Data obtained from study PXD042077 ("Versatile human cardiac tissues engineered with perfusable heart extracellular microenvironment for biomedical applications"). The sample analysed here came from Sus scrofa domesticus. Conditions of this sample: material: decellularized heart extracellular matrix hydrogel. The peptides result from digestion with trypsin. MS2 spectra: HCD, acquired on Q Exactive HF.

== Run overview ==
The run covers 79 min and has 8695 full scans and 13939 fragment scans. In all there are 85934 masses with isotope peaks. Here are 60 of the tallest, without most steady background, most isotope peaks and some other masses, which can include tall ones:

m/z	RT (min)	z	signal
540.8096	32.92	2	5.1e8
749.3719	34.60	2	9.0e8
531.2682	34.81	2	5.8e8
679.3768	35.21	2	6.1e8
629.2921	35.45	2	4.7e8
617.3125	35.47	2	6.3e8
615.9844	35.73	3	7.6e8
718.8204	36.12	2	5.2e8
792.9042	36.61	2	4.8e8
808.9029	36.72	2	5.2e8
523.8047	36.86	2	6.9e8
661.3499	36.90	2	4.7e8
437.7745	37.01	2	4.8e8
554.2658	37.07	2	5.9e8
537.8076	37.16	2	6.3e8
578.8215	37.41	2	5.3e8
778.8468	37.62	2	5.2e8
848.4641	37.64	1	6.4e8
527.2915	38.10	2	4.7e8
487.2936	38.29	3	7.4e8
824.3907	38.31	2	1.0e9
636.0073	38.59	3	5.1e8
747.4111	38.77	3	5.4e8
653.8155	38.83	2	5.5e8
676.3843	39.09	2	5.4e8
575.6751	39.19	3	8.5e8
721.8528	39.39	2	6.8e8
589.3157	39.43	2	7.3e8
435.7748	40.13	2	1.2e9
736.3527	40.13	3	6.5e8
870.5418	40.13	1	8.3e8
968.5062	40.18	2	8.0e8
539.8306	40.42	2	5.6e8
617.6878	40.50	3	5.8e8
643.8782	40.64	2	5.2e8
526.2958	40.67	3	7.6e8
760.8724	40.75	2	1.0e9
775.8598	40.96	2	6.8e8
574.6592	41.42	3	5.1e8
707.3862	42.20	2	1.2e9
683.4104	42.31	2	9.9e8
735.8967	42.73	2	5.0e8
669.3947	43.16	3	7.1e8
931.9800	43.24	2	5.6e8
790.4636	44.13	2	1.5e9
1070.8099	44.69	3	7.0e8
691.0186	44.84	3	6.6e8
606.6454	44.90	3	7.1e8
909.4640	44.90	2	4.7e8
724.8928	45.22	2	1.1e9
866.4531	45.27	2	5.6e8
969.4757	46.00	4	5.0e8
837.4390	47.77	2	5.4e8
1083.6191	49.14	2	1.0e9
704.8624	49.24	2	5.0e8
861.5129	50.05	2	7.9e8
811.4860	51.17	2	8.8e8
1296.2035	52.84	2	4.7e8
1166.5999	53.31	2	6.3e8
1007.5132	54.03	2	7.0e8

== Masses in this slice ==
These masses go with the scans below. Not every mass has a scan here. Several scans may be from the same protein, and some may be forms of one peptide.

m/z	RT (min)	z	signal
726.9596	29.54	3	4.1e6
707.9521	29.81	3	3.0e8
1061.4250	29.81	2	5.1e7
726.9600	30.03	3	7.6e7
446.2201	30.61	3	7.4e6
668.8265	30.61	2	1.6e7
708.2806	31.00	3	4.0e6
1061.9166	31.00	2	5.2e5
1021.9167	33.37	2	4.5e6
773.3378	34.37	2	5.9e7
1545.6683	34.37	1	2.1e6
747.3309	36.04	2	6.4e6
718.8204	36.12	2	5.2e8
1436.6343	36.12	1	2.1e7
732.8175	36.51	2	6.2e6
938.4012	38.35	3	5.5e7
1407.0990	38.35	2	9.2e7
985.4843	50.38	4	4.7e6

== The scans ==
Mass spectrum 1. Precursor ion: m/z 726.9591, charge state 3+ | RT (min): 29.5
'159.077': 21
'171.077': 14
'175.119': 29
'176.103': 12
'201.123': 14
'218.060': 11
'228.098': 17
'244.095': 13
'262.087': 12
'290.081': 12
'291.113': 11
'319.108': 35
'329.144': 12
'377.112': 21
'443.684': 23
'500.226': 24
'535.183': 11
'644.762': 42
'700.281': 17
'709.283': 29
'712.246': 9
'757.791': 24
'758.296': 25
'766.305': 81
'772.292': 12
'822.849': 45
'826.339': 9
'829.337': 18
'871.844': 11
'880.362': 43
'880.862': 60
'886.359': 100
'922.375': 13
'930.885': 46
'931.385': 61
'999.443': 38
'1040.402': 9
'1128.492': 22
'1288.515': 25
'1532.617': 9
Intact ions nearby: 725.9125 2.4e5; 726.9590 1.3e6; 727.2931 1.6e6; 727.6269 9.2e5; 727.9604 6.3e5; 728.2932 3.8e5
Labelled peaks: 175.12 (y_1 +R), 758.30 (y_5), 829.34 (y_6 +A), 886.36 (y_7 +G), 443.68 (y_7^2), 999.44 (y_8 +I), 500.23 (y_8^2), 1128.49 (y_9 +E), 1288.52 (y_10 +C(+57.02)), 644.76 (y_10^2), 709.28 (y_11^2 +E), 766.31 (y_12^2 +N), 822.85 (y_13^2 +I), 880.36 (y_14^2 +D), 930.89 (y_15^2 +T), 159.08 (b_2 +TG), 319.11 (b_3 +C(+57.02)), 535.18 (b_5 +TD), 700.28 (y_11-H2O^2), 757.79 (y_12-NH3^2), 871.84 (y_14-NH3^2), 922.38 (y_15-NH3^2), 291.11 (a_3), 218.06 (internal-GC(+57.02)), 244.10 (internal-NE), 262.09 (internal-C(+57.02)T), 290.08 (internal-EC(+57.02)), 377.11 (internal-C(+57.02)TD), 880.86 (y_14^2+i), 931.39 (y_15^2+i)
Putative peptide: TGC(+57.02)TDINEC(+57.02)EIGAH(+57.02)NC(+57.02)DR
Match confidence: more likely than not
Alternative assignments: none
Protein: Fibrillin-1 (FBN1, Q9TV36), if the peptide is right

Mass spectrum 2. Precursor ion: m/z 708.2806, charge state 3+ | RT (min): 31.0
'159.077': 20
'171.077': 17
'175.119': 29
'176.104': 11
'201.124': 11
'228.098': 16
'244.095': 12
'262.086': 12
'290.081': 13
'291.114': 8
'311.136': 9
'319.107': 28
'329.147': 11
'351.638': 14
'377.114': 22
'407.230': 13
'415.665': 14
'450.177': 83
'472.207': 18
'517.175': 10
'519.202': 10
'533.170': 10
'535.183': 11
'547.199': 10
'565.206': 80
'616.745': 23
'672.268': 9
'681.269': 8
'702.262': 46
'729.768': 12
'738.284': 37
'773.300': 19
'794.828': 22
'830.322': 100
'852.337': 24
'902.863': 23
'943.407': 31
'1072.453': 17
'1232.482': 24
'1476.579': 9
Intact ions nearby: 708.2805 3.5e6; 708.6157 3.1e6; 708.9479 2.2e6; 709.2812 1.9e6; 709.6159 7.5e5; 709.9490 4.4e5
Labelled peaks: 175.12 (y_1 +R), 450.18 (y_3 +C(+57.02)D), 565.21 (y_4 +N(+0.98)), 702.26 (y_5 +H), 351.64 (y_5^2), 773.30 (y_6 +A), 830.32 (y_7 +G), 415.67 (y_7^2), 943.41 (y_8 +I), 472.21 (y_8^2), 1072.45 (y_9 +E), 1232.48 (y_10 +C(+57.02)), 616.75 (y_10^2), 681.27 (y_11^2 +E), 738.28 (y_12^2 +N), 794.83 (y_13^2 +I), 852.34 (y_14^2 +D), 902.86 (y_15^2 +T), 159.08 (b_2 +TG), 319.11 (b_3 +C(+57.02)), 535.18 (b_5 +TD), 547.20 (y_4-H2O), 729.77 (y_12-NH3^2), 517.18 (b_5-H2O), 291.11 (a_3), 244.10 (internal-NE), 262.09 (internal-C(+57.02)T), 290.08 (internal-EC(+57.02)), 377.11 (internal-C(+57.02)TD), 533.17 (internal-NEC(+57.02)E)
Putative peptide: TGC(+57.02)TDINEC(+57.02)EIGAHN(+0.98)C(+57.02)DR
Match confidence: almost certain
Alternative assignments: none
Protein: Fibrillin-1 (FBN1, Q9TV36)

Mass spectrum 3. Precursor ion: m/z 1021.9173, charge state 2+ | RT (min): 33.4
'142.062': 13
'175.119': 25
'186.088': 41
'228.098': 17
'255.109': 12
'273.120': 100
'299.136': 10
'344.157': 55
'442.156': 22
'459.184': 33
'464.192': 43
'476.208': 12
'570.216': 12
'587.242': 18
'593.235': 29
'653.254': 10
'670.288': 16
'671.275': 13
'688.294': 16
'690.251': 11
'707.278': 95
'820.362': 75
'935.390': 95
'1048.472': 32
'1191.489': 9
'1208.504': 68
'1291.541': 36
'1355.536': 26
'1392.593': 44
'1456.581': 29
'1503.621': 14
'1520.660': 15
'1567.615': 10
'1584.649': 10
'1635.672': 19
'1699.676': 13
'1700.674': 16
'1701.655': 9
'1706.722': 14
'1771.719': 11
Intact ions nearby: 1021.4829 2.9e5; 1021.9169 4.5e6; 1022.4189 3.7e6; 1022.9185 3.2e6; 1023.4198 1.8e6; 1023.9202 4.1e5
Labelled peaks: 175.12 (y_1 +R), 464.19 (y_3 +C(+57.02)E), 593.24 (y_4 +E), 707.28 (y_5 +N), 820.36 (y_6 +I), 935.39 (y_7 +D), 1048.47 (y_8 +L), 1208.50 (y_9 +C(+57.02)), 1355.54 (y_10 +M(+15.99)), 1456.58 (y_11 +T), 1584.65 (y_12 +Q), 1699.68 (y_13 +D), 273.12 (b_2 +(+57.02)-TN), 344.16 (b_3 +A), 459.18 (b_4 +D), 587.24 (b_5 +Q), 688.29 (b_6 +T), 690.25 (y_5-NH3), 1191.49 (y_9-NH3), 1291.54 (y_10-CH4SO), 1392.59 (y_11-CH4SO), 1567.62 (y_12-NH3), 1635.67 (y_13-CH4SO), 1706.72 (y_14-CH4SO), 255.11 (b_2-H2O), 442.16 (b_4-NH3), 570.22 (b_5-NH3), 186.09 (internal-NA), 1700.67 (y_13+i)
Putative peptide: (+57.02)-TNADQTM(+15.99)C(+57.02)LDINEC(+57.02)ER
Match confidence: more likely than not
Alternative assignments: none
Protein: Fibrillin-1 (FBN1, Q9TV36), if the peptide is right

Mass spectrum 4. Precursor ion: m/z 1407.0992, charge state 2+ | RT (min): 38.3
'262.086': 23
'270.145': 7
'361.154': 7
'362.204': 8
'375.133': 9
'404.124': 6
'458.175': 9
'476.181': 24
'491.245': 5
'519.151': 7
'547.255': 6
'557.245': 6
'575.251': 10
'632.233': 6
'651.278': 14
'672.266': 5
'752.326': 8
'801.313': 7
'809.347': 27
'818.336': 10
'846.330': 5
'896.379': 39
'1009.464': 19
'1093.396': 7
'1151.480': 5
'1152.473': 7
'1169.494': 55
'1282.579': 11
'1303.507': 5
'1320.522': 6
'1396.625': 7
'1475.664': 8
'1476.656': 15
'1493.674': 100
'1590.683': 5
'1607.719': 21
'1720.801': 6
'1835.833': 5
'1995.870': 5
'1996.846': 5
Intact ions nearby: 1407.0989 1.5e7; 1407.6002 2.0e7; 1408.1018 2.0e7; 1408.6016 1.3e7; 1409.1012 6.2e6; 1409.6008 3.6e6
Labelled peaks: 362.20 (y_3 +NTK), 491.25 (y_4 +E), 651.28 (y_5 +C(+57.02)), 752.33 (y_6 +T), 809.35 (y_7 +G), 896.38 (y_8 +S), 1009.46 (y_9 +L), 1169.49 (y_10 +C(+57.02)), 1282.58 (y_11 +I), 1396.63 (y_12 +N), 1493.67 (y_13 +P), 1607.72 (y_14 +N), 1720.80 (y_15 +L), 1835.83 (y_16 +D), 1995.87 (y_17 +C(+57.02)), 262.09 (b_2 +TC(+57.02)), 361.15 (b_3 +V), 476.18 (b_4 +D), 575.25 (b_5 +V), 818.34 (b_7 +NE), 1093.40 (b_9 +C(+57.02)D), 1320.52 (b_11 +LN), 1151.48 (y_10-H2O), 1152.47 (y_10-NH3), 1475.66 (y_13-H2O), 1476.66 (y_13-NH3), 1590.68 (y_14-NH3), 458.18 (b_4-H2O), 557.25 (b_5-H2O), 672.27 (b_6-NH3), 801.31 (b_7-NH3), 547.26 (a_5), 375.13 (internal-C(+57.02)VD), 404.12 (internal-NEC(+57.02)), 519.15 (internal-NEC(+57.02)D)
Putative peptide: TC(+57.02)VDVNEC(+57.02)DLNPNIC(+57.02)LSGTC(+57.02)ENTK
Match confidence: almost certain
Alternative assignments: none
Protein: Fibrillin-1 (FBN1, Q9TV36)

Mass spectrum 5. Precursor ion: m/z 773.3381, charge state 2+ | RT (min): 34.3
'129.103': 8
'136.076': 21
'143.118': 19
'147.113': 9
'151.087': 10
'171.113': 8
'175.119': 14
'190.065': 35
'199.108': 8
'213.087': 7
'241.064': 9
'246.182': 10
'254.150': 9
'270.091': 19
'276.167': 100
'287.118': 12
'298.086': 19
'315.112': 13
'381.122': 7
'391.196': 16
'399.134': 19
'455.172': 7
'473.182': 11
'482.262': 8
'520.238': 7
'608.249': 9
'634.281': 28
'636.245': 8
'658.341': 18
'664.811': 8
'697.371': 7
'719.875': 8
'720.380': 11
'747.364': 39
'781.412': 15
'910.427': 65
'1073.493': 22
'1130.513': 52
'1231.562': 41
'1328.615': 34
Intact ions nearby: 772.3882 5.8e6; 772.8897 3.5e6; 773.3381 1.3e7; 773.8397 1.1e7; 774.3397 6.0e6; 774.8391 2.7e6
Labelled peaks: 175.12 (y_1 +R), 276.17 (y_2 +T), 391.20 (y_3 +D), 520.24 (y_4 +E), 634.28 (y_5 +N), 747.36 (y_6 +L), 910.43 (y_7 +Y), 1073.49 (y_8 +Y), 1130.51 (y_9 +G), 1231.56 (y_10 +T), 1328.62 (y_11 +P), 664.81 (y_11^2), 315.11 (b_2 +(+57.02)-C(+57.02)P), 473.18 (b_4 +TG), 636.25 (b_5 +Y), 455.17 (b_4-H2O), 190.07 (a_1), 287.12 (a_2), 608.25 (a_5), 171.11 (internal-PT-CO), 199.11 (internal-PT), 136.08 (immonium Y)
Putative peptide: (+57.02)-C(+57.02)PTGYYLNEDTR
Match confidence: highly likely
Alternative assignments: none
Protein: Fibrillin-1 (FBN1, Q9TV36)

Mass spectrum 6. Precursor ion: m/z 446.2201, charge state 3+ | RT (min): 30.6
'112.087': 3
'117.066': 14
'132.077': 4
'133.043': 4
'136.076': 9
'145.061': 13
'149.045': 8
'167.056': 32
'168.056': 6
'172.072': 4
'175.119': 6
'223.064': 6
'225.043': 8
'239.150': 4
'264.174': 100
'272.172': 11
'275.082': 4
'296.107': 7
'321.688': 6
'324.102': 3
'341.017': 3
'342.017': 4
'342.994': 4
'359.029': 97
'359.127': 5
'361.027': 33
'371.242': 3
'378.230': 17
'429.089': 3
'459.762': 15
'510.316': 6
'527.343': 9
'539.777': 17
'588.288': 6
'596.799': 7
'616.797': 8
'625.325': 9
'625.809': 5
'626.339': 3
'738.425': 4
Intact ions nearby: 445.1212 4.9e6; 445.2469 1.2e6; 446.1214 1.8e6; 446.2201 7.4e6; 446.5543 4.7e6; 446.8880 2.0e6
Labelled peaks: 175.12 (y_1 +R), 272.17 (y_2 +P), 527.34 (y_4 +VR), 264.17 (y_4^2), 321.69 (y_5^2 +D), 378.23 (y_6^2 +L), 459.76 (y_7^2 +Y), 539.78 (y_8^2 +C(+57.02)), 596.80 (y_9^2 +N), 145.06 (b_2 +SG), 510.32 (y_4-NH3), 738.43 (y_6-NH3), 588.29 (y_9-NH3^2), 616.80 (y_10-NH3^2), 117.07 (a_2), 172.07 (internal-GN), 275.08 (internal-NC(+57.02)), 296.11 (internal-C(+57.02)Y-CO), 324.10 (internal-C(+57.02)Y), 112.09 (immonium R-NH3), 133.04 (immonium C(cam)), 136.08 (immonium Y)
Putative peptide: SGNC(+57.02)YLDVRPR
Match confidence: almost certain
Alternative assignments: none
Protein: Fibrillin-1 (FBN1, Q9TV36)

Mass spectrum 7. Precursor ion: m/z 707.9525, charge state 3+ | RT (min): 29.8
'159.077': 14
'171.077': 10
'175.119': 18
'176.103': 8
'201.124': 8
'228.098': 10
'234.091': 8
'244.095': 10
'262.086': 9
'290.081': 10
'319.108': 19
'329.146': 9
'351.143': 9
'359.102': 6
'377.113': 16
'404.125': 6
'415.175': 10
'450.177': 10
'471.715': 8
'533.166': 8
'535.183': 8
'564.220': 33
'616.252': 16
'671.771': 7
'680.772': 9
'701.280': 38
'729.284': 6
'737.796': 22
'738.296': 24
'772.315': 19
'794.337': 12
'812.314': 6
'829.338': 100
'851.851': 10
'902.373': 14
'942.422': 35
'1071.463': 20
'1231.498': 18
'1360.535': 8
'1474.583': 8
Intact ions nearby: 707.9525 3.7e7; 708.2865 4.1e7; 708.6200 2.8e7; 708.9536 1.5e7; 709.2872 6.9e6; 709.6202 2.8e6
Relative to scan 2, the neutral mass is about 0.98 Da lighter. The peaks in common include that scan's b_2, b_3, b_5, y_1 and y_3. Shifted by that mass, divided by the ion's charge: that scan's y_4 to 564.22, y_5 to 701.28, y_5^2 to 351.14, y_6 to 772.32, y_7 to 829.34.
Labelled peaks: 175.12 (y_1 +R), 450.18 (y_3 +C(+57.02)D), 564.22 (y_4 +N), 701.28 (y_5 +H), 351.14 (y_5^2), 772.32 (y_6 +A), 829.34 (y_7 +G), 415.18 (y_7^2), 942.42 (y_8 +I), 471.72 (y_8^2), 1071.46 (y_9 +E), 1231.50 (y_10 +C(+57.02)), 616.25 (y_10^2), 1360.54 (y_11 +E), 680.77 (y_11^2), 1474.58 (y_12 +N), 737.80 (y_12^2), 794.34 (y_13^2 +I), 851.85 (y_14^2 +D), 902.37 (y_15^2 +T), 159.08 (b_2 +TG), 319.11 (b_3 +C(+57.02)), 535.18 (b_5 +TD), 812.31 (y_7-NH3), 671.77 (y_11-H2O^2), 729.28 (y_12-NH3^2), 234.09 (internal-C(+57.02)T-CO), 244.10 (internal-NE), 262.09 (internal-C(+57.02)T), 290.08 (internal-EC(+57.02)), 359.10 (internal-C(+57.02)TD-H2O), 377.11 (internal-C(+57.02)TD), 404.13 (internal-NEC(+57.02)), 533.17 (internal-NEC(+57.02)E), 738.30 (y_12^2+i)
Putative peptide: TGC(+57.02)TDINEC(+57.02)EIGAHNC(+57.02)DR
Match confidence: almost certain
Alternative assignments: none
Protein: Fibrillin-1 (FBN1, Q9TV36)

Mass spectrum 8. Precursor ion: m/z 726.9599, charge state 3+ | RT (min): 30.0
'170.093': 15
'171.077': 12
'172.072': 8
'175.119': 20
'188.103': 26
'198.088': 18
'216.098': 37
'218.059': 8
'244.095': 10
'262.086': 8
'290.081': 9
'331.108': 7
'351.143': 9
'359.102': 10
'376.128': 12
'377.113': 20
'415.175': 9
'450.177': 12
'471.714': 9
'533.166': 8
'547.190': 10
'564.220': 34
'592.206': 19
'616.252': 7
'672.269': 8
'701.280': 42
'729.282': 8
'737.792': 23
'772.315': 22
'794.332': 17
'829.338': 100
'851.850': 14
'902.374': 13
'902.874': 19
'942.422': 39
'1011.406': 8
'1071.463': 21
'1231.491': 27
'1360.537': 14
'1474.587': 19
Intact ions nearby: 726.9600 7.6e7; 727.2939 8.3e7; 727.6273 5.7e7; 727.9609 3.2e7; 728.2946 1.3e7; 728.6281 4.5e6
Compared with scan 7, this peptide measures about 57.02 Da heavier. Recurring here: scan 7's y_10, y_10^2, y_11, y_12, y_12^2, y_13^2, y_14^2 and y_15^2. Shifted by that mass: that scan's b_2 to 216.10, b_3 to 376.13, b_5 to 592.21.
Labelled peaks: 175.12 (y_1 +R), 450.18 (y_3 +C(+57.02)D), 564.22 (y_4 +N), 701.28 (y_5 +H), 351.14 (y_5^2), 772.32 (y_6 +A), 829.34 (y_7 +G), 415.18 (y_7^2), 942.42 (y_8 +I), 471.71 (y_8^2), 1071.46 (y_9 +E), 1231.49 (y_10 +C(+57.02)), 616.25 (y_10^2), 1360.54 (y_11 +E), 1474.59 (y_12 +N), 737.79 (y_12^2), 794.33 (y_13^2 +I), 851.85 (y_14^2 +D), 902.37 (y_15^2 +T), 216.10 (b_2 +(+57.02)-TG), 376.13 (b_3 +C(+57.02)), 592.21 (b_5 +TD), 547.19 (y_4-NH3), 729.28 (y_12-NH3^2), 198.09 (b_2-H2O), 188.10 (a_2), 218.06 (internal-GC(+57.02)), 244.10 (internal-NE), 262.09 (internal-C(+57.02)T), 290.08 (internal-EC(+57.02)), 359.10 (internal-C(+57.02)TD-H2O), 377.11 (internal-C(+57.02)TD), 533.17 (internal-NEC(+57.02)E), 902.87 (y_15^2+i)
Putative peptide: (+57.02)-TGC(+57.02)TDINEC(+57.02)EIGAHNC(+57.02)DR
Match confidence: more likely than not
Alternative assignments: none
Protein: Fibrillin-1 (FBN1, Q9TV36), if the peptide is right

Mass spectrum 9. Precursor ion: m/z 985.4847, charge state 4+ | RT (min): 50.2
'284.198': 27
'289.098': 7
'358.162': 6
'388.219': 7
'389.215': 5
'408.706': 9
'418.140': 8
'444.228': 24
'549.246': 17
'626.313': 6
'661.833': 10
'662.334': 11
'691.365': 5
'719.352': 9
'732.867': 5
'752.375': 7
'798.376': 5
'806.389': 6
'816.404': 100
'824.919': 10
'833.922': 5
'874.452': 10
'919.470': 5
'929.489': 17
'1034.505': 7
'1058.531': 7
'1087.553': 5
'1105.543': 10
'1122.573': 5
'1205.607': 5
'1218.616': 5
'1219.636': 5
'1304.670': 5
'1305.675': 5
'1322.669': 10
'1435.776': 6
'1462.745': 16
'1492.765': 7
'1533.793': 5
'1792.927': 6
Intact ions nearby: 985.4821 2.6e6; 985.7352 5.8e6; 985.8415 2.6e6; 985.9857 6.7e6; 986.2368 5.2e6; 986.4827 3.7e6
Labelled peaks: 389.22 (y_4), 549.25 (y_5 +C(+57.02)), 662.33 (y_6 +L), 719.35 (y_7 +G), 816.40 (y_8 +P), 408.71 (y_8^2), 929.49 (y_9 +L), 1058.53 (y_10 +E), 284.20 (b_2 +(+57.02)-IL), 444.23 (b_3 +C(+57.02)), 833.92 (b_15^2), 824.92 (b_15-H2O^2), 874.45 (b_16-H2O^2), 289.10 (internal-C(+57.02)Q), 358.16 (internal-LED), 418.14 (internal-EC(+57.02)Q)
Putative peptide: (+57.02)-ILC(+57.02)PGGEGFRPNPITVILEDIDEC(+57.02)QELPGLC(+57.02)QGGK
Match confidence: about even
Alternative assignments: none
Protein: Fibrillin-1 (FBN1, Q9TV36), if the peptide is right

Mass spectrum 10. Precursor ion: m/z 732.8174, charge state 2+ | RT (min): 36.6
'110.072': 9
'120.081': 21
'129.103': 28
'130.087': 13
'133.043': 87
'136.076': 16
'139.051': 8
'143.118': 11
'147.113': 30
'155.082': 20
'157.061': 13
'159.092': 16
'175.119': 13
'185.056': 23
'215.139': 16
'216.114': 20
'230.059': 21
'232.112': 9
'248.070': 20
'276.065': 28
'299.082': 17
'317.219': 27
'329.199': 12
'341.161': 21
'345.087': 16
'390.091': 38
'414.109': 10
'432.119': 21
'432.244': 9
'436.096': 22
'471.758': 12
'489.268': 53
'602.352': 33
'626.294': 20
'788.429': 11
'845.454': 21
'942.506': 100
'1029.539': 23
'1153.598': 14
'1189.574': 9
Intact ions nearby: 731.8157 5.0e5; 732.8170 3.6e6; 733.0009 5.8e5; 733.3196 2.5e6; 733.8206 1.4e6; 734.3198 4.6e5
Labelled peaks: 147.11 (y_1 +K), 317.22 (y_3 +GI), 432.24 (y_4 +D), 489.27 (y_5 +G), 602.35 (y_6 +I), 788.43 (y_7 +W), 845.45 (y_8 +G), 942.51 (y_9 +P), 471.76 (y_9^2), 1029.54 (y_10 +S), 1189.57 (y_11 +C(+57.02)), 276.07 (b_2 +C(+57.02)S(+27.99)), 436.10 (b_3 +C(+57.02)), 129.10 (y_1-H2O), 130.09 (y_1-NH3), 133.04 (a_1), 248.07 (a_2), 155.08 (internal-PG), 341.16 (internal-PGW), 626.29 (internal-PGWIGD), 159.09 (immonium W)
Putative peptide: C(+57.02)S(+27.99)C(+57.02)SPGWIGDGIK
Match confidence: about even
Alternative assignments: (+27.99)-C(+57.02)SC(+57.02)SPGWIGDGIK [less likely]
Protein: Fibrillin-1 (FBN1, Q9TV36)

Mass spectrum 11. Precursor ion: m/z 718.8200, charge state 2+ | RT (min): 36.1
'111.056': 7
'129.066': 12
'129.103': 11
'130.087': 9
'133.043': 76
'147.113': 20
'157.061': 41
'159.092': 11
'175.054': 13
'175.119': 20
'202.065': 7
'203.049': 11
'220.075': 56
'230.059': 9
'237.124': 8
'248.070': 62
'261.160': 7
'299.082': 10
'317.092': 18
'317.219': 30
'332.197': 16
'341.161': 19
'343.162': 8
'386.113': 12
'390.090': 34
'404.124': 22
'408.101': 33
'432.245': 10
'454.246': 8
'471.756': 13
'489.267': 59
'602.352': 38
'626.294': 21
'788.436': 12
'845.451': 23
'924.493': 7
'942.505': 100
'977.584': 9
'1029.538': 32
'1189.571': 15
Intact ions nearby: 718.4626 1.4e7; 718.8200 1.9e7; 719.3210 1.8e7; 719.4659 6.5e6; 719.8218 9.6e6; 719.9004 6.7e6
Labelled peaks: 147.11 (y_1 +K), 317.22 (y_3 +GI), 432.25 (y_4 +D), 489.27 (y_5 +G), 602.35 (y_6 +I), 788.44 (y_7 +W), 845.45 (y_8 +G), 942.51 (y_9 +P), 471.76 (y_9^2), 1029.54 (y_10 +S), 1189.57 (y_11 +C(+57.02)), 248.07 (b_2 +C(+57.02)S), 408.10 (b_3 +C(+57.02)), 129.10 (y_1-H2O), 130.09 (y_1-NH3), 924.49 (y_9-H2O), 230.06 (b_2-H2O), 390.09 (b_3-H2O), 133.04 (a_1), 220.08 (a_2), 341.16 (internal-PGW), 343.16 (internal-IGDG), 454.25 (internal-PGWI), 626.29 (internal-PGWIGD), 159.09 (immonium W)
Putative peptide: C(+57.02)SC(+57.02)SPGWIGDGIK
Match confidence: almost certain
Alternative assignments: none
Protein: Fibrillin-1 (FBN1, Q9TV36)

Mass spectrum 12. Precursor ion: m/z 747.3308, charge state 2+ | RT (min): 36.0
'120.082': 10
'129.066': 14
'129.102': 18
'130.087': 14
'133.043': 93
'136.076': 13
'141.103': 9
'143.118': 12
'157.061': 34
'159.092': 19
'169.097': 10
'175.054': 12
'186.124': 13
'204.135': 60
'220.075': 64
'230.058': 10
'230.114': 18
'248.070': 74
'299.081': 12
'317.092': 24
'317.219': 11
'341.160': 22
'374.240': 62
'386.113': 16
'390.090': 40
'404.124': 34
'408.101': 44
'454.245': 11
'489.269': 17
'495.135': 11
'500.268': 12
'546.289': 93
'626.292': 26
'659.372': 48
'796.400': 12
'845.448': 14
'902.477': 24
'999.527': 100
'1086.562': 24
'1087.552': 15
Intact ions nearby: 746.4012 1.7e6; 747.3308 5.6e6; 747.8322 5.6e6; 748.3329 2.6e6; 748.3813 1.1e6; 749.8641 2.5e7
Labelled peaks: none made
Putative peptide: no reliable match

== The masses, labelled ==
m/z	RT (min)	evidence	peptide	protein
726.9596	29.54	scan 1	TGC(+57.02)TDINEC(+57.02)EIGAH(+57.02)NC(+57.02)DR (uncertain)	FBN1, if the peptide is right
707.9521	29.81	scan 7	TGC(+57.02)TDINEC(+57.02)EIGAHNC(+57.02)DR	FBN1
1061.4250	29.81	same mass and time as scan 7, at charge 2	TGC(+57.02)TDINEC(+57.02)EIGAHNC(+57.02)DR	FBN1
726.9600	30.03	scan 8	(+57.02)-TGC(+57.02)TDINEC(+57.02)EIGAHNC(+57.02)DR (uncertain)	FBN1, if the peptide is right
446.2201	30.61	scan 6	SGNC(+57.02)YLDVRPR	FBN1
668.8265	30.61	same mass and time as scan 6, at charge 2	SGNC(+57.02)YLDVRPR	FBN1
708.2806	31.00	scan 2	TGC(+57.02)TDINEC(+57.02)EIGAHN(+0.98)C(+57.02)DR	FBN1
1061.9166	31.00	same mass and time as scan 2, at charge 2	TGC(+57.02)TDINEC(+57.02)EIGAHN(+0.98)C(+57.02)DR	FBN1
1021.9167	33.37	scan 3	(+57.02)-TNADQTM(+15.99)C(+57.02)LDINEC(+57.02)ER (uncertain)	FBN1, if the peptide is right
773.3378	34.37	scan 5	(+57.02)-C(+57.02)PTGYYLNEDTR	FBN1
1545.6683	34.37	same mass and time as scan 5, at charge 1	(+57.02)-C(+57.02)PTGYYLNEDTR	FBN1
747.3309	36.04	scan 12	unknown	-
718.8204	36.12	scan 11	C(+57.02)SC(+57.02)SPGWIGDGIK	FBN1
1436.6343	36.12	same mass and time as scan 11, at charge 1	C(+57.02)SC(+57.02)SPGWIGDGIK	FBN1
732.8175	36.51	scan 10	C(+57.02)S(+27.99)C(+57.02)SPGWIGDGIK (site uncertain)	FBN1
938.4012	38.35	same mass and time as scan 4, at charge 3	TC(+57.02)VDVNEC(+57.02)DLNPNIC(+57.02)LSGTC(+57.02)ENTK	FBN1
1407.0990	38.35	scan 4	TC(+57.02)VDVNEC(+57.02)DLNPNIC(+57.02)LSGTC(+57.02)ENTK	FBN1
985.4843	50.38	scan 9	(+57.02)-ILC(+57.02)PGGEGFRPNPITVILEDIDEC(+57.02)QELPGLC(+57.02)QGGK (only a guess)	FBN1, if the peptide is right

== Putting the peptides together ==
- Scans 2, 4, 5, 6, 7, 10 and 11: 5 peptides of Fibrillin-1 (FBN1, Q9TV36). These scans cover residues 1277-1300, 1318-1335, 1348-1360, 1531-1541 and 1633-1644 of its 2871 residues. Scans 1, 3, 8 and 9 may belong here too.